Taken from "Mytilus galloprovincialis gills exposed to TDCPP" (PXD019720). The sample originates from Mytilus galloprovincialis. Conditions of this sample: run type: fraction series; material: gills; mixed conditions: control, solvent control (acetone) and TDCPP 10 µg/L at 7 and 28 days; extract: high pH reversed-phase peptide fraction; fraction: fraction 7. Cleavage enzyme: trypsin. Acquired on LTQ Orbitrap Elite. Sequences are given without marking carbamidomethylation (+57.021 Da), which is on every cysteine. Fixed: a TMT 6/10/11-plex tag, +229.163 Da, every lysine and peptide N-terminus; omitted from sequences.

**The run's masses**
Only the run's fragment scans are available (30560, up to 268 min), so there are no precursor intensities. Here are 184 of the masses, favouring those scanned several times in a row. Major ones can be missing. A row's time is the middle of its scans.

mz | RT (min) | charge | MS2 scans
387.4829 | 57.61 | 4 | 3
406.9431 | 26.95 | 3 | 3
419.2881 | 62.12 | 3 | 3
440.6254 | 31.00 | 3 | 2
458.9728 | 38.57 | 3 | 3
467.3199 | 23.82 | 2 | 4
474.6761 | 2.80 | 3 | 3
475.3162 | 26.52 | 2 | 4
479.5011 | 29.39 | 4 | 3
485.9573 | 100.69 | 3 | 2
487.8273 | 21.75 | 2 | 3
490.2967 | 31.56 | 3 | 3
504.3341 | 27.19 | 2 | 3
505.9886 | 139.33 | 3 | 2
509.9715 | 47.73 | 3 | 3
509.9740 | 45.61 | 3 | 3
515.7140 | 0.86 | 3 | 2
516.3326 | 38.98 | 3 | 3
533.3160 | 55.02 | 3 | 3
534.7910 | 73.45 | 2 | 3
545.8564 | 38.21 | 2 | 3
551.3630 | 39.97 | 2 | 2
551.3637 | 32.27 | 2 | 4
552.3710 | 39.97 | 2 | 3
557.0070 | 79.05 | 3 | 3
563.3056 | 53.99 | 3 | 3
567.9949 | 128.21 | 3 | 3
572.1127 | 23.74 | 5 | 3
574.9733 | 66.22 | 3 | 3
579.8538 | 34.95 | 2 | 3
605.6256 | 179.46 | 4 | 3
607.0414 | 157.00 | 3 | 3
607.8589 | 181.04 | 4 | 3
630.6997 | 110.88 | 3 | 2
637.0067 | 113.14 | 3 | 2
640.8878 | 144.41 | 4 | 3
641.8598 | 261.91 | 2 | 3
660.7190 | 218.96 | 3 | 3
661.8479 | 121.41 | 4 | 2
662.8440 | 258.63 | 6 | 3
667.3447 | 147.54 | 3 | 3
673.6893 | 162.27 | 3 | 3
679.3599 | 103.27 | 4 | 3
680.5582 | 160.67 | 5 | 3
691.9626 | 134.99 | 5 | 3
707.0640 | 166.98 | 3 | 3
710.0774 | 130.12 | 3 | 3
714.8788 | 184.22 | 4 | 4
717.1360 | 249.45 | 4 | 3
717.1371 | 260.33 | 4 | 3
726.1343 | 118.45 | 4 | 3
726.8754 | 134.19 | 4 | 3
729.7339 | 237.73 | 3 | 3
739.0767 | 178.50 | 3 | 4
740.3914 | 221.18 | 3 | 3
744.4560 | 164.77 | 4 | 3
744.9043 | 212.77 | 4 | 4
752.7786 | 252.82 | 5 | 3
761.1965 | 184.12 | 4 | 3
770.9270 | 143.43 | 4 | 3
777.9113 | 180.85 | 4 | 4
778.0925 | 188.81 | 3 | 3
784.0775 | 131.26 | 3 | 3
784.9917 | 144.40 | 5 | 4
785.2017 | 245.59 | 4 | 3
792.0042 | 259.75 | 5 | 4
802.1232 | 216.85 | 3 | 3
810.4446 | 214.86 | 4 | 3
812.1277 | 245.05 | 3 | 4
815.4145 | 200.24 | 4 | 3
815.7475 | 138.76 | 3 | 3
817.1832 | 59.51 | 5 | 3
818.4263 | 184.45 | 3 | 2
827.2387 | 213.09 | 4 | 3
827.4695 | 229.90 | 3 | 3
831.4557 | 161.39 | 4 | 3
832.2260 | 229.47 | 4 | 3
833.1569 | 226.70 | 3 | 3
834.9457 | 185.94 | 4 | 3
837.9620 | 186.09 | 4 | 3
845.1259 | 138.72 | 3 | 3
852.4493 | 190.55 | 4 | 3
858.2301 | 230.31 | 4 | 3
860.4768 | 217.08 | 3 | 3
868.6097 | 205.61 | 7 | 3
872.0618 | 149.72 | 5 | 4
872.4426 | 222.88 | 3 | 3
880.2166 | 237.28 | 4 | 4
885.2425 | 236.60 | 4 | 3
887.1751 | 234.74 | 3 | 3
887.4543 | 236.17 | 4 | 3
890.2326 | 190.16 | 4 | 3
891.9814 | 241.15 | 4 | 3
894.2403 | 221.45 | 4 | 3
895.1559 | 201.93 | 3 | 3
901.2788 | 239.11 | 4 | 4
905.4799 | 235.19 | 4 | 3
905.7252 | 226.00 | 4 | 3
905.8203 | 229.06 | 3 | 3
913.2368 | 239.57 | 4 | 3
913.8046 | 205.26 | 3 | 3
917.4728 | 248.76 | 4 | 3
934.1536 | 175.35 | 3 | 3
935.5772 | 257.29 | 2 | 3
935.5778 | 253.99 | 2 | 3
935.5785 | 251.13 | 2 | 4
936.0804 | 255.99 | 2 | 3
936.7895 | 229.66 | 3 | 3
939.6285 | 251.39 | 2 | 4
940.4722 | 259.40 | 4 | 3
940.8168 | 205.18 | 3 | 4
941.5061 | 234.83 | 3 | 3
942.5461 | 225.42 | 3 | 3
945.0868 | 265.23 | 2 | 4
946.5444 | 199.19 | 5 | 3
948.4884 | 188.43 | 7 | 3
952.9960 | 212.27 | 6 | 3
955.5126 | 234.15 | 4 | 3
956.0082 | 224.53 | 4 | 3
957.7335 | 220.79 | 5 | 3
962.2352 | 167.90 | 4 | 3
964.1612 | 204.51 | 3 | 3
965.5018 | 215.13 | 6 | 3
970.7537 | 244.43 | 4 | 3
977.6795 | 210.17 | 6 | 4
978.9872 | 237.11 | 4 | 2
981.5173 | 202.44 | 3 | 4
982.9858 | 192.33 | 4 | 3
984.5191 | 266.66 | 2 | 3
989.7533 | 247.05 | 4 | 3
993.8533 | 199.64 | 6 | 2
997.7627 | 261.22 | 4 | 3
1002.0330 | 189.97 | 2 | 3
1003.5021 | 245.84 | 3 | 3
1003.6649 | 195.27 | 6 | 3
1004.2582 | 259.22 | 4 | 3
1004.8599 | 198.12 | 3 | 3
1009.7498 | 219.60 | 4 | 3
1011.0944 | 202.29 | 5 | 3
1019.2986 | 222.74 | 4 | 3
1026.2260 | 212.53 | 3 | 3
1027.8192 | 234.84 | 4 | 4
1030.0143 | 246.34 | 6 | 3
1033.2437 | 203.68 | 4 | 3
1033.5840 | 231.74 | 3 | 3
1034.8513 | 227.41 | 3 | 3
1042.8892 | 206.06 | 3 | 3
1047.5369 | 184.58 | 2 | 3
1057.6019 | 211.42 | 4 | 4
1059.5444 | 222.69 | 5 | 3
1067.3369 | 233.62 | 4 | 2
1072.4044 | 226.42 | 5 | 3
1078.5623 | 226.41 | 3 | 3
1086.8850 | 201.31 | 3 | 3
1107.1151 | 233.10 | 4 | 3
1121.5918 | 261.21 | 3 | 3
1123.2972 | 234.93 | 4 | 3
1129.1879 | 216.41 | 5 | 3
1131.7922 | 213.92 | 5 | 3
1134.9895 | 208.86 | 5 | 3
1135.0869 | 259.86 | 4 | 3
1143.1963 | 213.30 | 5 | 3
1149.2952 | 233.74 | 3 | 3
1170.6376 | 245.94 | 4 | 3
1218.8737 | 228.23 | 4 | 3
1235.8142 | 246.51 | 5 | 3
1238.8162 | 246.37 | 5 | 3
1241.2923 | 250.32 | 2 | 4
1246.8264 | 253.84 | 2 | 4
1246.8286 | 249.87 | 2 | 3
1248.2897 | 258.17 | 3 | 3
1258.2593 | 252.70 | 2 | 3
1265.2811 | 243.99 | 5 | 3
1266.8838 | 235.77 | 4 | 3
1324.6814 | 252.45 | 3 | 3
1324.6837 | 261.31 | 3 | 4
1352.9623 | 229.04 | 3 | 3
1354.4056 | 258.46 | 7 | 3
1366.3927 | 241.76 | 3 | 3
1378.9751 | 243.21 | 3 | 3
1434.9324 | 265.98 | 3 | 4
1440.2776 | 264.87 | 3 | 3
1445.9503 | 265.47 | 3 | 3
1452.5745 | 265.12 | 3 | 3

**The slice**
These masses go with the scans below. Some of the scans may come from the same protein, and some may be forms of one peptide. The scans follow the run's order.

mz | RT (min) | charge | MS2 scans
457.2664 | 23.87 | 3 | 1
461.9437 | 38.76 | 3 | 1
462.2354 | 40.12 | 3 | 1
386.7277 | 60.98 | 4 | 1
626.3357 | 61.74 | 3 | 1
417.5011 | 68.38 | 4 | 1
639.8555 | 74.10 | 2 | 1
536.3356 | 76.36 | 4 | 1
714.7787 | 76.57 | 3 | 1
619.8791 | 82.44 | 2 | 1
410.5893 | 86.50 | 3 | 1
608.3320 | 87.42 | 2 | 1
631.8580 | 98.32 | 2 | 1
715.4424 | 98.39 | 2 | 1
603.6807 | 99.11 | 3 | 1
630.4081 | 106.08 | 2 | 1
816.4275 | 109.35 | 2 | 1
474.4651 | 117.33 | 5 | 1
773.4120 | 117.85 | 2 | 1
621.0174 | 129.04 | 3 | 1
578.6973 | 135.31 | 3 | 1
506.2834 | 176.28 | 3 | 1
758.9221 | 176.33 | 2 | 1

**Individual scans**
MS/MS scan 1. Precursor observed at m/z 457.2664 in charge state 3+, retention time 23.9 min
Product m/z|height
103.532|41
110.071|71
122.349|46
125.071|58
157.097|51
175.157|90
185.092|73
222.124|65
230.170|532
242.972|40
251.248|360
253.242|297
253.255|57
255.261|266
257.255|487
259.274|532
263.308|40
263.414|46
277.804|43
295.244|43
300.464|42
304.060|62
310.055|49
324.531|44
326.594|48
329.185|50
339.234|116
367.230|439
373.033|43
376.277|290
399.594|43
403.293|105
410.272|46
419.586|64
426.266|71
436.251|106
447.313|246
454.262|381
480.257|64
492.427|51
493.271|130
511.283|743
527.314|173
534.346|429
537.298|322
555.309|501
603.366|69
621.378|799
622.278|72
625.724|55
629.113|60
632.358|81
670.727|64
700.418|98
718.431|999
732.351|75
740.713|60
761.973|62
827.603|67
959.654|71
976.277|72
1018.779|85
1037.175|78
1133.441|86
Ion assignments: {"y(5)": 718.431, "y(4)": 621.378, "intact tag": 230.170, "b(3)": 555.309, "b(1)": 367.230, "y(3)": 534.346, "b(2)": 454.262, "b(3)-H2O": 537.298, "y(1)": 376.277, "y(2)": 447.313, "a(3)": 527.314, "a(1)": 339.234, "b(2)-H2O": 436.251, "y(5)-H2O": 700.418, "internal PS": 185.092, "a(2)": 426.266, "imm(H)": 110.071, "y(4)-H2O": 603.366, "internal PS-CO": 157.097}
Ranking:
  HSTPPSSAK (0.99)
Protein: Echinoderm microtubule-associated protein-like 1/2 (MGAL_10B062815, A0A8B6GX62)

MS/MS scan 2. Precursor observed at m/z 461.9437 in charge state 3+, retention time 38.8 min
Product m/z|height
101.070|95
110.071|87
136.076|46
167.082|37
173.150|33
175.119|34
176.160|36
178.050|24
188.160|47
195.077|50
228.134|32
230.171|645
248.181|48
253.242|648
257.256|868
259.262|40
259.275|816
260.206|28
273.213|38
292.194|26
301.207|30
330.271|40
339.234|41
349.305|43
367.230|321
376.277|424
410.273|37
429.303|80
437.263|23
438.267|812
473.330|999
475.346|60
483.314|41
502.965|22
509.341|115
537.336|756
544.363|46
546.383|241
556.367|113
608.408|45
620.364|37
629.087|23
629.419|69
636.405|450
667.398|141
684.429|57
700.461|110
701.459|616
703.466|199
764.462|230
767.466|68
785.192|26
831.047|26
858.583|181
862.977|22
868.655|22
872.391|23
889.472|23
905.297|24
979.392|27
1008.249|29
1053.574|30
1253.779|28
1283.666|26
Ion assignments: {"y(2)": 473.330, "b(2)": 438.267, "b(3)": 537.336, "intact tag": 230.171, "b(4)": 636.405, "y(1)": 376.277, "b(1)": 367.230, "b(5)": 764.462, "a(3)": 509.341, "y(3)-CH4SO": 556.367, "imm(Q)": 101.070, "imm(H)": 110.071, "y(4)-CH4SO": 684.429, "a(4)": 608.408, "a(1)": 339.234, "y(3)": 620.364, "a(2)": 410.273, "internal VQ": 228.134}
Ranking:
  HAVVQM(ox)PK (0.99)
Protein: Polypyrimidine tract-binding protein 1 (MGAL_10B090586, A0A8B6BKT4)

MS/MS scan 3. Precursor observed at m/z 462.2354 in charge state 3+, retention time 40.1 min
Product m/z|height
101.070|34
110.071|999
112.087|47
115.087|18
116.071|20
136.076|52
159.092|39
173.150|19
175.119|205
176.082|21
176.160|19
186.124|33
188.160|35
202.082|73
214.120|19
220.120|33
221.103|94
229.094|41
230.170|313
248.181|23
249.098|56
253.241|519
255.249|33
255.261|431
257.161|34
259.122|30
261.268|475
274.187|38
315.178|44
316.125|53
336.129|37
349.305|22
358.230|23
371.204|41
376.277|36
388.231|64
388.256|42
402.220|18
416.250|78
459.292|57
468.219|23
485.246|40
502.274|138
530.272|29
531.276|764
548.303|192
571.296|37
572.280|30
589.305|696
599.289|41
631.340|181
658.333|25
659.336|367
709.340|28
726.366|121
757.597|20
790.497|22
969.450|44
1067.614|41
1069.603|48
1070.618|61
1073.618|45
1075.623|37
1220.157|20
Ion assignments: {"imm(H)": 110.071, "b(2)": 531.276, "y(5)": 589.305, "b(3)": 659.336, "intact tag": 230.170, "y(1)": 175.119, "a(3)": 631.340, "y(4)": 502.274, "y(6)": 726.366, "b(1)": 416.250, "internal SN": 202.082, "y(3)": 388.231, "internal SNN": 316.125, "imm(R-NH3)": 112.087, "y(8)": 969.450, "a(1)": 388.256, "y(3)-NH3": 371.204, "internal NN": 229.094, "y(4)-NH3": 485.246, "imm(W)": 159.092, "y(2)": 274.187, "y(5)-H2O": 571.296, "imm(Q)": 101.070, "y(2)-NH3": 257.161, "internal NV-CO": 186.124, "y(5)-NH3": 572.280, "y(6)-NH3": 709.340, "internal NV": 214.120}
Ranking:
  WDQHSNNVR (0.99)
Protein: Tektin (MGAL_10B039022, A0A8B6CY60)

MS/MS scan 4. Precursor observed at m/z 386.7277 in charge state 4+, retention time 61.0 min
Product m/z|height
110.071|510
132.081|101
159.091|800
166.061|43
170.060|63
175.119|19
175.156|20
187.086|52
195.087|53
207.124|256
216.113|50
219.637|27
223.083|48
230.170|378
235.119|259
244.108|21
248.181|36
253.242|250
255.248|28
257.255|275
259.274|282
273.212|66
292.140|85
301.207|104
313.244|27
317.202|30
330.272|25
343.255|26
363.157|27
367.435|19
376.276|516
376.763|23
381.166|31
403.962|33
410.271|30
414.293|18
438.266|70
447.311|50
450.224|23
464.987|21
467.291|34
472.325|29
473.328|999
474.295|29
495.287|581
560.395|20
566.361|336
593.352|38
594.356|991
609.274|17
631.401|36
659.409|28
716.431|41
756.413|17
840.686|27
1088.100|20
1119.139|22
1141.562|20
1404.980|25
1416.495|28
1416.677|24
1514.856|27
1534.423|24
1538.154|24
Ion assignments: {"y(2)": 473.328, "b(4)": 594.356, "imm(W)": 159.091, "b(3)": 495.287, "y(1)": 376.276, "imm(H)": 110.071, "intact tag": 230.170, "a(4)": 566.361, "internal PH": 235.119, "internal PH-CO": 207.124, "b(1)": 301.207, "internal PHG": 292.140, "b(2)": 438.266, "a(1)": 273.212, "internal HG": 195.087, "internal GW-CO": 216.113, "y(4)": 716.431, "a(3)": 467.291, "internal HGW": 381.166, "a(2)": 410.271, "y(3)": 659.409, "b(2)++": 219.637, "internal GW": 244.108}
Ranking:
  AHGVPHGWPK (0.99)
Protein: Cleavage and polyadenylation specificity factor subunit 5 (MGAL_10B010770, A0A8B6C639)

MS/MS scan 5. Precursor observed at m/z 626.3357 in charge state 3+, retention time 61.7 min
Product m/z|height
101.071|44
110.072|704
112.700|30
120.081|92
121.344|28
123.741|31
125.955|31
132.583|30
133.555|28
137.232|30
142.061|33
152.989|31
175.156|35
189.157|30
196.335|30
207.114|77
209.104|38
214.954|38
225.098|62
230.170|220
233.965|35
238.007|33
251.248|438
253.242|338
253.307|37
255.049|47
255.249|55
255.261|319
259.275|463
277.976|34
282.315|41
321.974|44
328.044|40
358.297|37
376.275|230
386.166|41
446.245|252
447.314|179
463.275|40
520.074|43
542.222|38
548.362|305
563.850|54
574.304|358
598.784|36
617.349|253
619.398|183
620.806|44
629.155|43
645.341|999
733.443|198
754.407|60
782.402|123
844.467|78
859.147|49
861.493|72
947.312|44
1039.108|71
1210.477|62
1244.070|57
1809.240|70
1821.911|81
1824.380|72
Ion assignments: {"b(4)": 645.341, "imm(H)": 110.072, "b(3)": 574.304, "y(3)": 548.362, "a(4)": 617.349, "b(2)": 446.245, "y(1)": 376.275, "intact tag": 230.170, "y(5)": 733.443, "y(4)": 619.398, "y(2)": 447.314, "b(5)": 782.402, "imm(F)": 120.081, "y(6)-NH3": 844.467, "y(6)": 861.493, "internal HS": 225.098, "a(5)": 754.407, "imm(Q)": 101.071, "b(9)-H2O++": 620.806, "internal AH": 209.104}
Ranking:
  TDQAHSFQNATAK (0.99)
Protein: Polypyrimidine tract-binding protein 1 (MGAL_10B090586, A0A8B6BKT4)

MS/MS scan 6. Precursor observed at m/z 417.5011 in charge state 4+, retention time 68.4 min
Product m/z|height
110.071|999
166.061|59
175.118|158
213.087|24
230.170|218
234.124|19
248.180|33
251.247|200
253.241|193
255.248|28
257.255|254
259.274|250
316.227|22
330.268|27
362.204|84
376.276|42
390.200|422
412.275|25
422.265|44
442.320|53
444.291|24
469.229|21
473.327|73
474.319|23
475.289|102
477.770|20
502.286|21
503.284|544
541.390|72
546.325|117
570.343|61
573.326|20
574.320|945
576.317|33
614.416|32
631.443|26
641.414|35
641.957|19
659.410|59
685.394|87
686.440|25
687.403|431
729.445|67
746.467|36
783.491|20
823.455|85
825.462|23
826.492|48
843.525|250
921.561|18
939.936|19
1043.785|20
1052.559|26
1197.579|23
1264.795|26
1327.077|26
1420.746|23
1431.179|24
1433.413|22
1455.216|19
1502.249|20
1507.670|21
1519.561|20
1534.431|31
Ion assignments: {"imm(H)": 110.071, "b(3)": 574.320, "b(2)": 503.284, "b(4)": 687.403, "b(1)": 390.200, "y(5)": 843.525, "intact tag": 230.170, "y(1)": 175.118, "a(3)": 546.325, "a(2)": 475.289, "a(1)": 362.204, "y(4)-NH3": 729.445, "internal PDK": 570.343, "a(4)": 659.410, "y(5)-NH3": 826.492, "y(5)++": 422.265, "y(4)": 746.467, "y(3)-NH3": 614.416, "y(3)": 631.443, "internal PD": 213.087, "y(3)++": 316.227}
Ranking:
  CLAIHPDKVR (0.99)
Protein: Echinoderm microtubule-associated protein-like 1/2 (MGAL_10B062815, A0A8B6GX62)

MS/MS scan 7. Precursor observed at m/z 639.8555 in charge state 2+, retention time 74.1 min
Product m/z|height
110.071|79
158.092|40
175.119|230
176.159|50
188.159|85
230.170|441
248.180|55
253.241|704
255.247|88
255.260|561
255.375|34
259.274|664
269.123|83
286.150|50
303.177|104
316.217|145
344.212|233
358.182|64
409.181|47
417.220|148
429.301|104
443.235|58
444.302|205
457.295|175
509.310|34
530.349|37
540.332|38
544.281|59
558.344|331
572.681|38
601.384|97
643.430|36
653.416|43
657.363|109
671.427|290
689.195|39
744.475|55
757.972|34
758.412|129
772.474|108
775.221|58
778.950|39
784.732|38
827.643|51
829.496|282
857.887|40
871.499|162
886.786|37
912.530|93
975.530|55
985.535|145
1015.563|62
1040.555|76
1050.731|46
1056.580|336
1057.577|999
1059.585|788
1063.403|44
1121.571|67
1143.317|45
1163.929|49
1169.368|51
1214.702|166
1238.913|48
Ion assignments: {"intact tag": 230.170, "b(3)": 558.344, "b(4)": 671.427, "b(6)": 829.496, "b(1)": 344.212, "y(1)": 175.119, "b(2)": 457.295, "y(8)-CH4SO": 871.499, "a(1)": 316.217, "y(7)-CH4SO": 758.412, "y(6)-CH4SO": 657.363, "b(5)": 772.474, "a(2)": 429.301, "y(2)": 303.177, "b(7)-CH4SO": 912.530, "y(5)-CH4SO": 544.281, "y(4)-CH4SO": 443.235, "a(5)": 744.475, "y(2)-NH3": 286.150, "b(4)-H2O": 653.416, "y(1)-NH3": 158.092, "b(3)-H2O": 540.332, "a(3)": 530.349, "a(4)": 643.430}
Ranking:
  NLTLTGM(ox)QR (0.99)
Protein: Tektin (MGAL_10B039022, A0A8B6CY60)

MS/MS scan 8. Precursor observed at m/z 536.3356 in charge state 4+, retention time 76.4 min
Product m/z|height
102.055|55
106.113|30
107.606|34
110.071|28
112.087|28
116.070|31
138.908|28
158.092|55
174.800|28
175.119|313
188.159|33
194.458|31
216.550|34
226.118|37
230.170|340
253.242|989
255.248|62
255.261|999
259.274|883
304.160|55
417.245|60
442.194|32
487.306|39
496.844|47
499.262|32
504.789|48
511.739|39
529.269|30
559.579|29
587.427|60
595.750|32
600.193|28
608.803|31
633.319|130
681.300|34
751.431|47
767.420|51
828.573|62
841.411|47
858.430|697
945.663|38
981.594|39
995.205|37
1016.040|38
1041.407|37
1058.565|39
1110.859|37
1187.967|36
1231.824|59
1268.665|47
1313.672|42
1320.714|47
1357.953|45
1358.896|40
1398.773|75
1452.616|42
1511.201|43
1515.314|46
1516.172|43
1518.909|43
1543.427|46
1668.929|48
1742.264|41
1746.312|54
Ion assignments: {"y(7)": 858.430, "intact tag": 230.170, "y(1)": 175.119, "y(5)": 633.319, "b(3)": 828.573, "y(3)": 417.245, "b(1)": 587.427, "y(1)-NH3": 158.092, "imm(E)": 102.055, "y(2)": 304.160, "y(7)-NH3": 841.411, "internal PQSE": 442.194, "imm(R-NH3)": 112.087}
Ranking:
  KLQVKPQSELER (0.99)
Protein: Tektin (MGAL_10B039022, A0A8B6CY60)

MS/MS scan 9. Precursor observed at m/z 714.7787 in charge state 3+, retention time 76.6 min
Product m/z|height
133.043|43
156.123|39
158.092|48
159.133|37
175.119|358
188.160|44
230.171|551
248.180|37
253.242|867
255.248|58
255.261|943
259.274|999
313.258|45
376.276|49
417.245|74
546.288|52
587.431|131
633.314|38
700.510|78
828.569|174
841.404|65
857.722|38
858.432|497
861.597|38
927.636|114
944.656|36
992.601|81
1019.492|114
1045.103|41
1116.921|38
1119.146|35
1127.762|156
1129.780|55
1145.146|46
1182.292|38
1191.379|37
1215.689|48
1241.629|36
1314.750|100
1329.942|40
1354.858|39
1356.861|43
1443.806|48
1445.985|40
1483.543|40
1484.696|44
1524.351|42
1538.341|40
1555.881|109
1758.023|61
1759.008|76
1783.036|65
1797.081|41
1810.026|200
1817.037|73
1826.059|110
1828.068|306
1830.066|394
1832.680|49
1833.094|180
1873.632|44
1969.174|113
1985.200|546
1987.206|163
Same neutral mass as scan 8, in a different charge state and at about the same time. Recurring here: scan 8's b(1), b(3), y(1), y(3), y(5) and y(7).
Ion assignments: {"intact tag": 230.171, "y(7)": 858.432, "y(1)": 175.119, "b(3)": 828.569, "b(1)": 587.431, "b(4)": 927.636, "y(11)": 1555.881, "y(9)": 1314.750, "b(2)": 700.510, "y(3)": 417.245, "y(7)-NH3": 841.404, "y(4)": 546.288, "y(8)": 1215.689, "y(1)-NH3": 158.092, "y(5)": 633.314}
Ranking:
  KLQVKPQSELER (0.99)
Protein: Tektin (MGAL_10B039022, A0A8B6CY60)

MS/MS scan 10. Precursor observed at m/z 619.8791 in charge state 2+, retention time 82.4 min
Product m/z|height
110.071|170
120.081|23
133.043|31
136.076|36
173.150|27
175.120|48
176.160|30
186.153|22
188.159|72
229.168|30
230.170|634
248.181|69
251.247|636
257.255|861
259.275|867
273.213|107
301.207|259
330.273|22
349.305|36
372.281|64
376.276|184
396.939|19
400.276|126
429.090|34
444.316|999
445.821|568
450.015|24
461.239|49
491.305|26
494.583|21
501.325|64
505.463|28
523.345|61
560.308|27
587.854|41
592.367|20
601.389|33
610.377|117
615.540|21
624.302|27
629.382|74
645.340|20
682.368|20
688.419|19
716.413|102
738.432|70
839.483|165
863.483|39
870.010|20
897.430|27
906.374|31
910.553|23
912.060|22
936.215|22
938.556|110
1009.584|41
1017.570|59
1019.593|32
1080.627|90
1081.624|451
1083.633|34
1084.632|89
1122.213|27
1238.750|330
Ion assignments: {"intact tag": 230.170, "precursor": 1238.750, "b(1)": 301.207, "y(1)": 376.276, "y(5)": 839.483, "b(2)": 400.276, "y(3)": 610.377, "y(6)": 938.556, "a(1)": 273.213, "b(5)": 716.413, "b(4)": 629.382, "y(4)": 738.432, "b(3)": 501.325, "a(2)": 372.281, "y(2)": 523.345, "b(6)": 863.483, "a(4)": 601.389, "imm(F)": 120.081, "y(3)-H2O": 592.367, "a(5)": 688.419}
Ranking:
  AVTQSFK (0.99)
Protein: Phosphorylase b kinase regulatory subunit (MGAL_10B063264, A0A8B6H080)

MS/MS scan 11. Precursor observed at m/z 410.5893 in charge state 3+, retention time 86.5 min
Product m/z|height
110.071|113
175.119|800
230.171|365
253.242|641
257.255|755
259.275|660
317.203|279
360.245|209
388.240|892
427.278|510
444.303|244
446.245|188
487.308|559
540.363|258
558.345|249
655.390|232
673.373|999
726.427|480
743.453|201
Ion assignments: {"b(5)": 673.373, "b(2)": 388.240, "y(1)": 175.119, "b(3)": 487.308, "y(3)-NH3": 427.278, "y(6)-NH3": 726.427, "intact tag": 230.171, "b(1)": 317.203, "y(4)-NH3": 540.363, "b(4)": 558.345, "y(3)": 444.303, "y(5)-NH3": 655.390, "a(2)": 360.245, "y(6)": 743.453}
Ranking:
  SAVADILRR (0.99)
Protein: Echinoderm microtubule-associated protein-like 1/2 (MGAL_10B062815, A0A8B6GX62)

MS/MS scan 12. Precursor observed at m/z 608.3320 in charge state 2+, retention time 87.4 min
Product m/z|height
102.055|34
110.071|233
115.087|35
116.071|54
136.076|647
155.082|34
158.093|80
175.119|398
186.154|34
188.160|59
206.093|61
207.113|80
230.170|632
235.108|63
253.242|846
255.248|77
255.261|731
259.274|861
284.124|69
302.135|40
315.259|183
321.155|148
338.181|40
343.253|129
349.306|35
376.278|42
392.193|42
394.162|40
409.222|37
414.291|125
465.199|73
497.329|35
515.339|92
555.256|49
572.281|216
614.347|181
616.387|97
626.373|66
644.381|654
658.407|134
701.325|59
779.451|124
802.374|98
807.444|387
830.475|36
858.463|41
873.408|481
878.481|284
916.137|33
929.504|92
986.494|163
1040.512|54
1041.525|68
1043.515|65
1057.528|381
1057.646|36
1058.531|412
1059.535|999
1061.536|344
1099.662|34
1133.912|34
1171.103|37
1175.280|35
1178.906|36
Ion assignments: {"b(4)": 644.381, "imm(Y)": 136.076, "intact tag": 230.170, "y(7)": 873.408, "y(1)": 175.119, "b(5)": 807.444, "b(6)": 878.481, "y(4)": 572.281, "a(1)": 315.259, "y(2)-NH3": 321.155, "b(1)": 343.253, "b(2)": 414.291, "a(5)": 779.451, "y(6)": 802.374, "a(4)": 616.387, "b(3)": 515.339, "y(1)-NH3": 158.093, "internal ATEY": 465.199, "internal ATE-H2O": 284.124, "b(4)-H2O": 626.373, "y(5)": 701.325, "y(4)-NH3": 555.256, "y(3)-NH3": 392.193, "internal TEY": 394.162, "y(2)": 338.181, "internal ATE": 302.135, "y(3)": 409.222, "b(3)-H2O": 497.329, "imm(E)": 102.055}
Ranking:
  IATEYAYR (0.99)
Protein: Tektin (MGAL_10B039022, A0A8B6CY60)

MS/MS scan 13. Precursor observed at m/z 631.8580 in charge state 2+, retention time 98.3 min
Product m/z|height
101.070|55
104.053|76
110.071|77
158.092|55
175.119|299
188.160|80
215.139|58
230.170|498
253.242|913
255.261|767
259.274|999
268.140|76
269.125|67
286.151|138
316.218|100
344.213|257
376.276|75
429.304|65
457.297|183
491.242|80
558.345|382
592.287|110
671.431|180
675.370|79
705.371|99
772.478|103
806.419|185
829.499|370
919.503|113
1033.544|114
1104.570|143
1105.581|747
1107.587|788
Against scan 7, the neutral mass is about 16.00 Da lighter. The peaks in common include that scan's b(1), b(2), b(3), b(4), b(5), b(6) and y(1).
Ion assignments: {"intact tag": 230.170, "b(3)": 558.345, "b(6)": 829.499, "y(1)": 175.119, "b(1)": 344.213, "y(7)": 806.419, "b(2)": 457.297, "b(4)": 671.431, "y(2)-NH3": 286.151, "y(8)": 919.503, "y(5)": 592.287, "b(5)": 772.478, "a(1)": 316.218, "y(6)": 705.371, "y(4)": 491.242, "imm(M)": 104.053, "a(2)": 429.304, "y(1)-NH3": 158.092, "imm(Q)": 101.070}
Ranking:
  NLTLTGMQR (0.99)
Protein: Tektin (MGAL_10B039022, A0A8B6CY60)

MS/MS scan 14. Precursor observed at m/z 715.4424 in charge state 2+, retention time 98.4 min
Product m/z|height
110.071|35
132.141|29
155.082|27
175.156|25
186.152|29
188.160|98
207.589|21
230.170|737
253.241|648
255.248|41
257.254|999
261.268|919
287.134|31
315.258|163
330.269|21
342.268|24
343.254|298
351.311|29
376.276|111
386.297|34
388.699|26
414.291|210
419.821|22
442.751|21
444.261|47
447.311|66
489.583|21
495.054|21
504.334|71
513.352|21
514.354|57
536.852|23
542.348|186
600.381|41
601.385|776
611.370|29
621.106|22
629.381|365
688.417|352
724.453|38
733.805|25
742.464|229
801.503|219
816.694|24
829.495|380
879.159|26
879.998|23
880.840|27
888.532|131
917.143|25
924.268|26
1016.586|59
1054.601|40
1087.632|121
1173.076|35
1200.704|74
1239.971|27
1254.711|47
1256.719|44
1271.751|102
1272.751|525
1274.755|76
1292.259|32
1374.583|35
Ion assignments: {"y(4)": 601.385, "intact tag": 230.170, "b(6)": 829.495, "b(4)": 629.381, "y(5)": 688.417, "b(1)": 343.254, "b(5)": 742.464, "y(6)": 801.503, "b(2)": 414.291, "b(3)": 542.348, "a(1)": 315.258, "y(7)": 888.532, "y(9)": 1087.632, "y(1)": 376.276, "y(3)": 504.334, "y(2)": 447.311, "y(8)": 1016.586, "a(3)": 514.354, "b(9)": 1054.601, "b(5)-H2O": 724.453, "a(2)": 386.297, "internal AQS": 287.134, "b(4)-H2O": 611.370, "internal PG": 155.082}
Ranking:
  LAQSLSPGAK (0.99)
Protein: Myeloid differentiation factor 88a (MyD88a, J9T0D4)

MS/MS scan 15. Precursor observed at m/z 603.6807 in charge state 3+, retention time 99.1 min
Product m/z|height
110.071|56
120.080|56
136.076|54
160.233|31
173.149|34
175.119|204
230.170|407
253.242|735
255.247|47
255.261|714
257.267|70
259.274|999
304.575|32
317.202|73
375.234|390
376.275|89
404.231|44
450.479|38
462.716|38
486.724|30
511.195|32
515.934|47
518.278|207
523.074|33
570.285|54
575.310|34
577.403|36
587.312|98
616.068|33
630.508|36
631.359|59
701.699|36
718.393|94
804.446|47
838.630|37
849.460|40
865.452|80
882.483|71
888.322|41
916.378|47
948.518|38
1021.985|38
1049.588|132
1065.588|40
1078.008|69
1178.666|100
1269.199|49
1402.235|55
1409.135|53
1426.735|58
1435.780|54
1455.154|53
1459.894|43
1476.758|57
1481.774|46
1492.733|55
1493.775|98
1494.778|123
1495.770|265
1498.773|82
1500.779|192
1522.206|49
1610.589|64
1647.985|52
Ion assignments: {"intact tag": 230.170, "y(3)": 375.234, "b(3)": 518.278, "y(1)": 175.119, "y(8)": 1178.666, "y(5)": 587.312, "b(5)": 718.393, "b(6)": 865.452, "b(1)": 317.202, "b(4)": 631.359, "imm(F)": 120.080, "y(5)-NH3": 570.285, "b(2)": 404.231}
Ranking:
  SSNISFKPDSLR (0.99)
Protein: Tektin (MGAL_10B039022, A0A8B6CY60)

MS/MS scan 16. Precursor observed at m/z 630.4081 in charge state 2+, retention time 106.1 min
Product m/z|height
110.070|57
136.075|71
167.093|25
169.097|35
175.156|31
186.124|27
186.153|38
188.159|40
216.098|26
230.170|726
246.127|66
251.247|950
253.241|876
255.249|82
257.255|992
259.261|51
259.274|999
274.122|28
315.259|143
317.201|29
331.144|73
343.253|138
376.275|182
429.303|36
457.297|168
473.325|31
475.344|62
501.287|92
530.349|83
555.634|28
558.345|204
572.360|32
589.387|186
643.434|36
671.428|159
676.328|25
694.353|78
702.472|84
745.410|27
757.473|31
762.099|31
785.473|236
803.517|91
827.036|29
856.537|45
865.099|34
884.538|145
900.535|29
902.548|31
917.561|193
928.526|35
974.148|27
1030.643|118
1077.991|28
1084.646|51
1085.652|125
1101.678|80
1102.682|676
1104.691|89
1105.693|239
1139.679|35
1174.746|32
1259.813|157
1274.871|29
Ion assignments: {"intact tag": 230.170, "b(5)": 785.473, "b(3)": 558.345, "y(6)": 917.561, "y(3)": 589.387, "y(1)": 376.275, "b(2)": 457.297, "b(4)": 671.428, "precursor": 1259.813, "b(6)": 884.538, "a(1)": 315.259, "b(1)": 343.253, "y(5)": 803.517, "y(4)": 702.472, "a(3)": 530.349, "y(2)": 475.344, "a(2)": 429.303, "a(4)": 643.434, "y(3)-NH3": 572.360, "a(5)": 757.473, "y(6)-NH3": 900.535}
Ranking:
  LNTLNVK (0.99)
Protein: Polypyrimidine tract-binding protein 1 (MGAL_10B090586, A0A8B6BKT4)

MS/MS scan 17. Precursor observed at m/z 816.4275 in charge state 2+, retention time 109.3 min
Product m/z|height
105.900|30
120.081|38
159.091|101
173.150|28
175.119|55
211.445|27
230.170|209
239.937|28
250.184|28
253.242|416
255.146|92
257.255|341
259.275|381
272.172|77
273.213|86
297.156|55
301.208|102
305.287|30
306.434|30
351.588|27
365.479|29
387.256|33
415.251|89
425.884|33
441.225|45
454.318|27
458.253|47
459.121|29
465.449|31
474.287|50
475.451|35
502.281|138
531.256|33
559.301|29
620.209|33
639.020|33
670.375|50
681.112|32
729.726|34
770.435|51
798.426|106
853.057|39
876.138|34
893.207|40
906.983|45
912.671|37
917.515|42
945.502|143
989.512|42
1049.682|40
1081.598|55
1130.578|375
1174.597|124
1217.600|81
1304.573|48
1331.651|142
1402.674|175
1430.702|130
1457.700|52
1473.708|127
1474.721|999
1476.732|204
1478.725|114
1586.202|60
Ion assignments: {"y(9)": 1130.578, "intact tag": 230.170, "b(7)": 945.502, "y(11)": 1331.651, "b(3)": 502.281, "b(9)": 1174.597, "b(6)": 798.426, "b(1)": 301.208, "imm(W)": 159.091, "y(2)-NH3": 255.146, "b(2)": 415.251, "a(1)": 273.213, "y(10)": 1217.600, "y(2)": 272.172, "y(1)": 175.119, "internal PAQ": 297.156, "a(6)": 770.435, "b(5)": 670.375, "a(3)": 474.287, "y(3)": 458.253, "y(3)-NH3": 441.225, "imm(F)": 120.081, "a(2)": 387.256, "y(4)": 559.301}
Ranking:
  ANSPAQFQTWPR (0.99)
Protein: Uncharacterized protein (MGAL_10B026389, A0A8B6EVR0)

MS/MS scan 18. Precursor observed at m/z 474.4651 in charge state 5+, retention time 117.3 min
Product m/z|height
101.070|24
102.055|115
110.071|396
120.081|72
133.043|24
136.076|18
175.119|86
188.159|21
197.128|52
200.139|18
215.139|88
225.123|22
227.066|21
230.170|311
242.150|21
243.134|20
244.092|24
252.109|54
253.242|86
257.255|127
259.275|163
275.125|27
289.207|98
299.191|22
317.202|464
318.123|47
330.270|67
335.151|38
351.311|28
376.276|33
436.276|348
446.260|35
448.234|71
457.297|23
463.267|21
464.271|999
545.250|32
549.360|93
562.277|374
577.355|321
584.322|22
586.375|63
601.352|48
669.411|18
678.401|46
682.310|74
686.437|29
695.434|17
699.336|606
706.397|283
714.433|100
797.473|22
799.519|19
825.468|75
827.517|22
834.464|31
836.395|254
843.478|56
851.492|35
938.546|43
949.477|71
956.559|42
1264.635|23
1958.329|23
Ion assignments: {"b(2)": 464.271, "y(5)": 699.336, "b(1)": 317.202, "imm(H)": 110.071, "y(4)": 562.277, "a(2)": 436.276, "b(3)": 577.355, "intact tag": 230.170, "b(4)": 706.397, "y(6)": 836.395, "imm(E)": 102.055, "internal LQDK": 714.433, "a(1)": 289.207, "a(3)": 549.360, "internal IE-CO": 215.139, "y(1)": 175.119, "y(5)-NH3": 682.310, "imm(F)": 120.081, "y(3)": 448.234, "y(7)": 949.477, "internal DKL": 586.375, "internal HN": 252.109, "internal QDK": 601.352, "y(2)-NH3": 318.123, "a(4)": 678.401, "y(2)": 335.151, "b(2)-H2O": 446.260, "y(4)-NH3": 545.250, "internal HH": 275.125, "imm(C(cam))": 133.043, "internal QD": 244.092, "imm(Q)": 101.070, "internal IE-H2O": 225.123, "internal LQ": 242.150, "internal IE": 243.134}
Ranking:
  SFIELQDKLHHNLCR (0.99)
Protein: Phenylalanyl-tRNA synthetase beta chain (MGAL_10B005185, A0A8B6HDM8)

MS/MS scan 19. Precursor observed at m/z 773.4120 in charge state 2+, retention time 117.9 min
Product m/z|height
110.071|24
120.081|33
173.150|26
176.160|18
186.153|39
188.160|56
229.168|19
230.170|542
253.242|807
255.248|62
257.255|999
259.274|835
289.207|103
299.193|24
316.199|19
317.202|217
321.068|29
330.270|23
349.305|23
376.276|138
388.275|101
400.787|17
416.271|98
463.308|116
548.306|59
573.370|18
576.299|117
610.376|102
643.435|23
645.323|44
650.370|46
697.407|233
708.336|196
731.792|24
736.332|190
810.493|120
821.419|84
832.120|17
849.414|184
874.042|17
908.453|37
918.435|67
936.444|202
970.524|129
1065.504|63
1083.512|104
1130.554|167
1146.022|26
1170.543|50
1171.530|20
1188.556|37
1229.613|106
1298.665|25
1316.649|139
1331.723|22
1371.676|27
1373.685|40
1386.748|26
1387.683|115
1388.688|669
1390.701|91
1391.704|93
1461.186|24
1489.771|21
Ion assignments: {"intact tag": 230.170, "y(4)": 697.407, "b(1)": 317.202, "b(6)": 936.444, "a(4)": 708.336, "b(4)": 736.332, "b(5)": 849.414, "y(7)": 1130.554, "y(1)": 376.276, "y(6)": 970.524, "y(5)": 810.493, "b(3)": 576.299, "y(2)": 463.308, "y(8)": 1229.613, "b(7)": 1083.512, "a(1)": 289.207, "y(3)": 610.376, "a(2)": 388.275, "b(2)": 416.271, "a(5)": 821.419, "b(6)-H2O": 918.435, "b(7)-H2O": 1065.504, "a(3)": 548.306, "b(8)": 1170.543, "a(6)": 908.453, "imm(F)": 120.081}
Ranking:
  SVCCLSFSK (0.99)
Protein: Echinoderm microtubule-associated protein-like 1/2 (MGAL_10B062815, A0A8B6GX62)

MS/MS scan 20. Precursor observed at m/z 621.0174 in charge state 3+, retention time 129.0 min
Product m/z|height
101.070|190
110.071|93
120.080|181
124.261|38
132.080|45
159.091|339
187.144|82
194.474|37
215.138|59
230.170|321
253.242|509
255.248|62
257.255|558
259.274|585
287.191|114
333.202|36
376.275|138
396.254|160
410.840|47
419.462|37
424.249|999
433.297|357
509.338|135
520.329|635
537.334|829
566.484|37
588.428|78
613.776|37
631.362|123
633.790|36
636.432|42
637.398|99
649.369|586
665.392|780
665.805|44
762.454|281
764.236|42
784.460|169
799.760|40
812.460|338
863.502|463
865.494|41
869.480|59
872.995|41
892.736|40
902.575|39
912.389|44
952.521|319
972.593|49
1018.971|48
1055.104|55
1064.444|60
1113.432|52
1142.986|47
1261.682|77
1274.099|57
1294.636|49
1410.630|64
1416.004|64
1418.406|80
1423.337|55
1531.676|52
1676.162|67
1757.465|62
Ion assignments: {"b(2)": 424.249, "b(3)": 537.334, "b(4)": 665.392, "y(3)": 520.329, "y(4)": 649.369, "y(6)": 863.502, "y(2)": 433.297, "imm(W)": 159.091, "b(5)": 812.460, "intact tag": 230.170, "y(5)": 762.454, "imm(Q)": 101.070, "imm(F)": 120.080, "a(5)": 784.460, "a(2)": 396.254, "y(1)": 376.275, "a(3)": 509.338, "y(4)-H2O": 631.362, "b(1)": 287.191, "a(4)": 637.398, "imm(H)": 110.071, "internal TL-CO": 187.144, "internal TL": 215.138, "b(4)++": 333.202}
Ranking:
  GHIQFWTLESGK (0.99)
Protein: Echinoderm microtubule-associated protein-like 1/2 (MGAL_10B062815, A0A8B6GX62)

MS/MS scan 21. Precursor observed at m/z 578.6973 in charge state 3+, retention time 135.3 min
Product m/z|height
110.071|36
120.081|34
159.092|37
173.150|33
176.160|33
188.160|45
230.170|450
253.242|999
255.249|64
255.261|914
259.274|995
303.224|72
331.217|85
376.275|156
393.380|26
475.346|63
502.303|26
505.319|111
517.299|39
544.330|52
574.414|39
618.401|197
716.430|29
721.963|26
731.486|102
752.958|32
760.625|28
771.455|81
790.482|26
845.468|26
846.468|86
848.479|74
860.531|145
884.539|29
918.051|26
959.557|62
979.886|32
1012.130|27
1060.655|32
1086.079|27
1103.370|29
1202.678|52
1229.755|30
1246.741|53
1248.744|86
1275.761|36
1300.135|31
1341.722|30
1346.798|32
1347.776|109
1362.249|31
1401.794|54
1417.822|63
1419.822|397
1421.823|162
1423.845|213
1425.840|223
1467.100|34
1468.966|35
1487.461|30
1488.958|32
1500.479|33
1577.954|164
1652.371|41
Ion assignments: {"intact tag": 230.170, "y(3)": 618.401, "y(1)": 376.275, "y(5)": 860.531, "y(2)": 505.319, "y(4)": 731.486, "b(1)": 331.217, "a(1)": 303.224, "b(2)": 517.299, "imm(W)": 159.092, "b(6)": 1229.755, "b(4)++": 502.303}
Ranking:
  TWKEILEK (0.90)
Protein: Tektin (MGAL_10B039022, A0A8B6CY60)

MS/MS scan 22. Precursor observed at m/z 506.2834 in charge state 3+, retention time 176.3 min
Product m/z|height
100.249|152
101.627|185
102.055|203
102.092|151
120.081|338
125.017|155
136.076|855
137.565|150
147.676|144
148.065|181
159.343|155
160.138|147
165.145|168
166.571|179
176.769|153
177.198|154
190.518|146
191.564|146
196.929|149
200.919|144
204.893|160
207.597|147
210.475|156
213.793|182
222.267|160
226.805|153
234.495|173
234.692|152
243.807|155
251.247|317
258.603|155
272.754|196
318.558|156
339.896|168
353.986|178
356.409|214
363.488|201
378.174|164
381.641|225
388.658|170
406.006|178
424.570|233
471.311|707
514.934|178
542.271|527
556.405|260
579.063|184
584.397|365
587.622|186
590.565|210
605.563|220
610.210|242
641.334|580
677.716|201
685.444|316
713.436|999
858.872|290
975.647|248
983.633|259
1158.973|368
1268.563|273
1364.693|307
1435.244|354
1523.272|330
Ion assignments: {"b(4)": 713.436, "imm(Y)": 136.076, "b(2)": 471.311, "y(5)": 641.334, "y(4)": 542.271, "b(3)": 584.397, "imm(F)": 120.081, "a(4)": 685.444, "a(3)": 556.405, "imm(E)": 102.055, "y(3)-NH3": 378.174}
Ranking:
  LQLEYVFGYR (0.99)
Protein: Echinoderm microtubule-associated protein-like 1/2 (MGAL_10B062815, A0A8B6GX62)

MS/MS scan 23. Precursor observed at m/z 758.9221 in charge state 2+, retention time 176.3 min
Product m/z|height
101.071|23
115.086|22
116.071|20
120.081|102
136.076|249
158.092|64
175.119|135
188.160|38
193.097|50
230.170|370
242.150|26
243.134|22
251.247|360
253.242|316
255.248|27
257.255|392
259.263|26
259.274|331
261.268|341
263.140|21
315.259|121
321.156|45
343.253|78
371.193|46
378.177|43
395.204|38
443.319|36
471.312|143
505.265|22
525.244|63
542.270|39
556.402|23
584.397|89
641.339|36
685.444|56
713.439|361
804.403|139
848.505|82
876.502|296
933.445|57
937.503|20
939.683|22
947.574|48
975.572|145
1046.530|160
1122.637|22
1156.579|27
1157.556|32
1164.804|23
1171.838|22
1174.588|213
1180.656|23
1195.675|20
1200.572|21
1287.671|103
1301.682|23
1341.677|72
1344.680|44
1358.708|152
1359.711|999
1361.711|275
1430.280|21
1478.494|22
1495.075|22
The same neutral mass as scan 22, at another charge and at about the same time. The peaks in common include scan 22's b(2), b(3), b(4), y(4) and y(5).
Ion assignments: {"intact tag": 230.170, "b(4)": 713.439, "b(5)": 876.502, "imm(Y)": 136.076, "y(9)": 1174.588, "y(8)": 1046.530, "b(6)": 975.572, "b(2)": 471.312, "y(6)": 804.403, "y(1)": 175.119, "a(1)": 315.259, "imm(F)": 120.081, "b(3)": 584.397, "a(5)": 848.505, "b(1)": 343.253, "y(1)-NH3": 158.092, "y(4)-NH3": 525.244, "y(7)": 933.445, "a(4)": 685.444, "a(6)": 947.574, "internal QLE": 371.193, "y(2)-NH3": 321.156, "y(3)-NH3": 378.177, "y(4)": 542.270, "y(3)": 395.204, "a(2)": 443.319, "y(5)": 641.339, "y(9)-NH3": 1157.556, "y(9)-H2O": 1156.579, "imm(Q)": 101.071, "a(3)": 556.402, "internal LEYV": 505.265, "b(7)": 1122.637}
Ranking:
  LQLEYVFGYR (0.99)
Protein: Echinoderm microtubule-associated protein-like 1/2 (MGAL_10B062815, A0A8B6GX62)

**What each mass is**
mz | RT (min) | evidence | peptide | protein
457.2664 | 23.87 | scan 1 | HSTPPSSAK | Echinoderm microtubule-associated protein-like 1/2 (A0A8B6GX62)
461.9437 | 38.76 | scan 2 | HAVVQM(ox)PK | Polypyrimidine tract-binding protein 1 (A0A8B6BKT4)
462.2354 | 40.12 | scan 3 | WDQHSNNVR | Tektin (A0A8B6CY60)
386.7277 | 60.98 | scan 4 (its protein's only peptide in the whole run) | AHGVPHGWPK | Cleavage and polyadenylation specificity factor subunit 5 (A0A8B6C639) (rests on one peptide)
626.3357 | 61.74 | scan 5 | TDQAHSFQNATAK | Polypyrimidine tract-binding protein 1 (A0A8B6BKT4)
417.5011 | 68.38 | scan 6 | CLAIHPDKVR | Echinoderm microtubule-associated protein-like 1/2 (A0A8B6GX62)
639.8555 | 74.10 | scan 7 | NLTLTGM(ox)QR | Tektin (A0A8B6CY60)
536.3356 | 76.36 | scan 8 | KLQVKPQSELER | Tektin (A0A8B6CY60)
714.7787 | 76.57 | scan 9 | KLQVKPQSELER | Tektin (A0A8B6CY60)
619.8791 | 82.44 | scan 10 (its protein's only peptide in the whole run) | AVTQSFK | Phosphorylase b kinase regulatory subunit (A0A8B6H080) (rests on one peptide)
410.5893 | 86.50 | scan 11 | SAVADILRR | Echinoderm microtubule-associated protein-like 1/2 (A0A8B6GX62)
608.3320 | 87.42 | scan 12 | IATEYAYR | Tektin (A0A8B6CY60)
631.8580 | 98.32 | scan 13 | NLTLTGMQR | Tektin (A0A8B6CY60)
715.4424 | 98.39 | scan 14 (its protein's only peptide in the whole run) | LAQSLSPGAK | MyD88a (rests on one peptide)
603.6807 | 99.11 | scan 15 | SSNISFKPDSLR | Tektin (A0A8B6CY60)
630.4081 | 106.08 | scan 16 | LNTLNVK | Polypyrimidine tract-binding protein 1 (A0A8B6BKT4)
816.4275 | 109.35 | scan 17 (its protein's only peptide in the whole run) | ANSPAQFQTWPR | Uncharacterized protein (A0A8B6EVR0) (rests on one peptide)
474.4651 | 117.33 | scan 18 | SFIELQDKLHHNLCR | Phenylalanyl-tRNA synthetase beta chain (A0A8B6HDM8)
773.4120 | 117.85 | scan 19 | SVCCLSFSK | Echinoderm microtubule-associated protein-like 1/2 (A0A8B6GX62)
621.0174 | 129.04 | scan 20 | GHIQFWTLESGK | Echinoderm microtubule-associated protein-like 1/2 (A0A8B6GX62)
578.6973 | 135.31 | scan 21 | TWKEILEK | Tektin (A0A8B6CY60)
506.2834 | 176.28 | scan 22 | LQLEYVFGYR | Echinoderm microtubule-associated protein-like 1/2 (A0A8B6GX62)
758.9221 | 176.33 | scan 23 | LQLEYVFGYR | Echinoderm microtubule-associated protein-like 1/2 (A0A8B6GX62)

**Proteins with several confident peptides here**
- Scans 1, 6, 11, 19, 20, 22 and 23: 6 peptides of Echinoderm microtubule-associated protein-like 1/2 (MGAL_10B062815, A0A8B6GX62). These scans cover residues 71-79, 128-136, 223-232, 277-286, 326-334 and 392-403 of its 554 residues.
- Scans 2, 5 and 16: 3 peptides of Polypyrimidine tract-binding protein 1 (MGAL_10B090586, A0A8B6BKT4). These scans cover residues 159-171, 268-274 and 488-495 of its 607 residues.
- Scans 3, 7, 8, 9, 12, 13, 15 and 21: 6 peptides of Tektin (MGAL_10B039022, A0A8B6CY60). These scans cover residues 54-62, 72-79, 195-206, 258-265 and 395-415 of its 422 residues.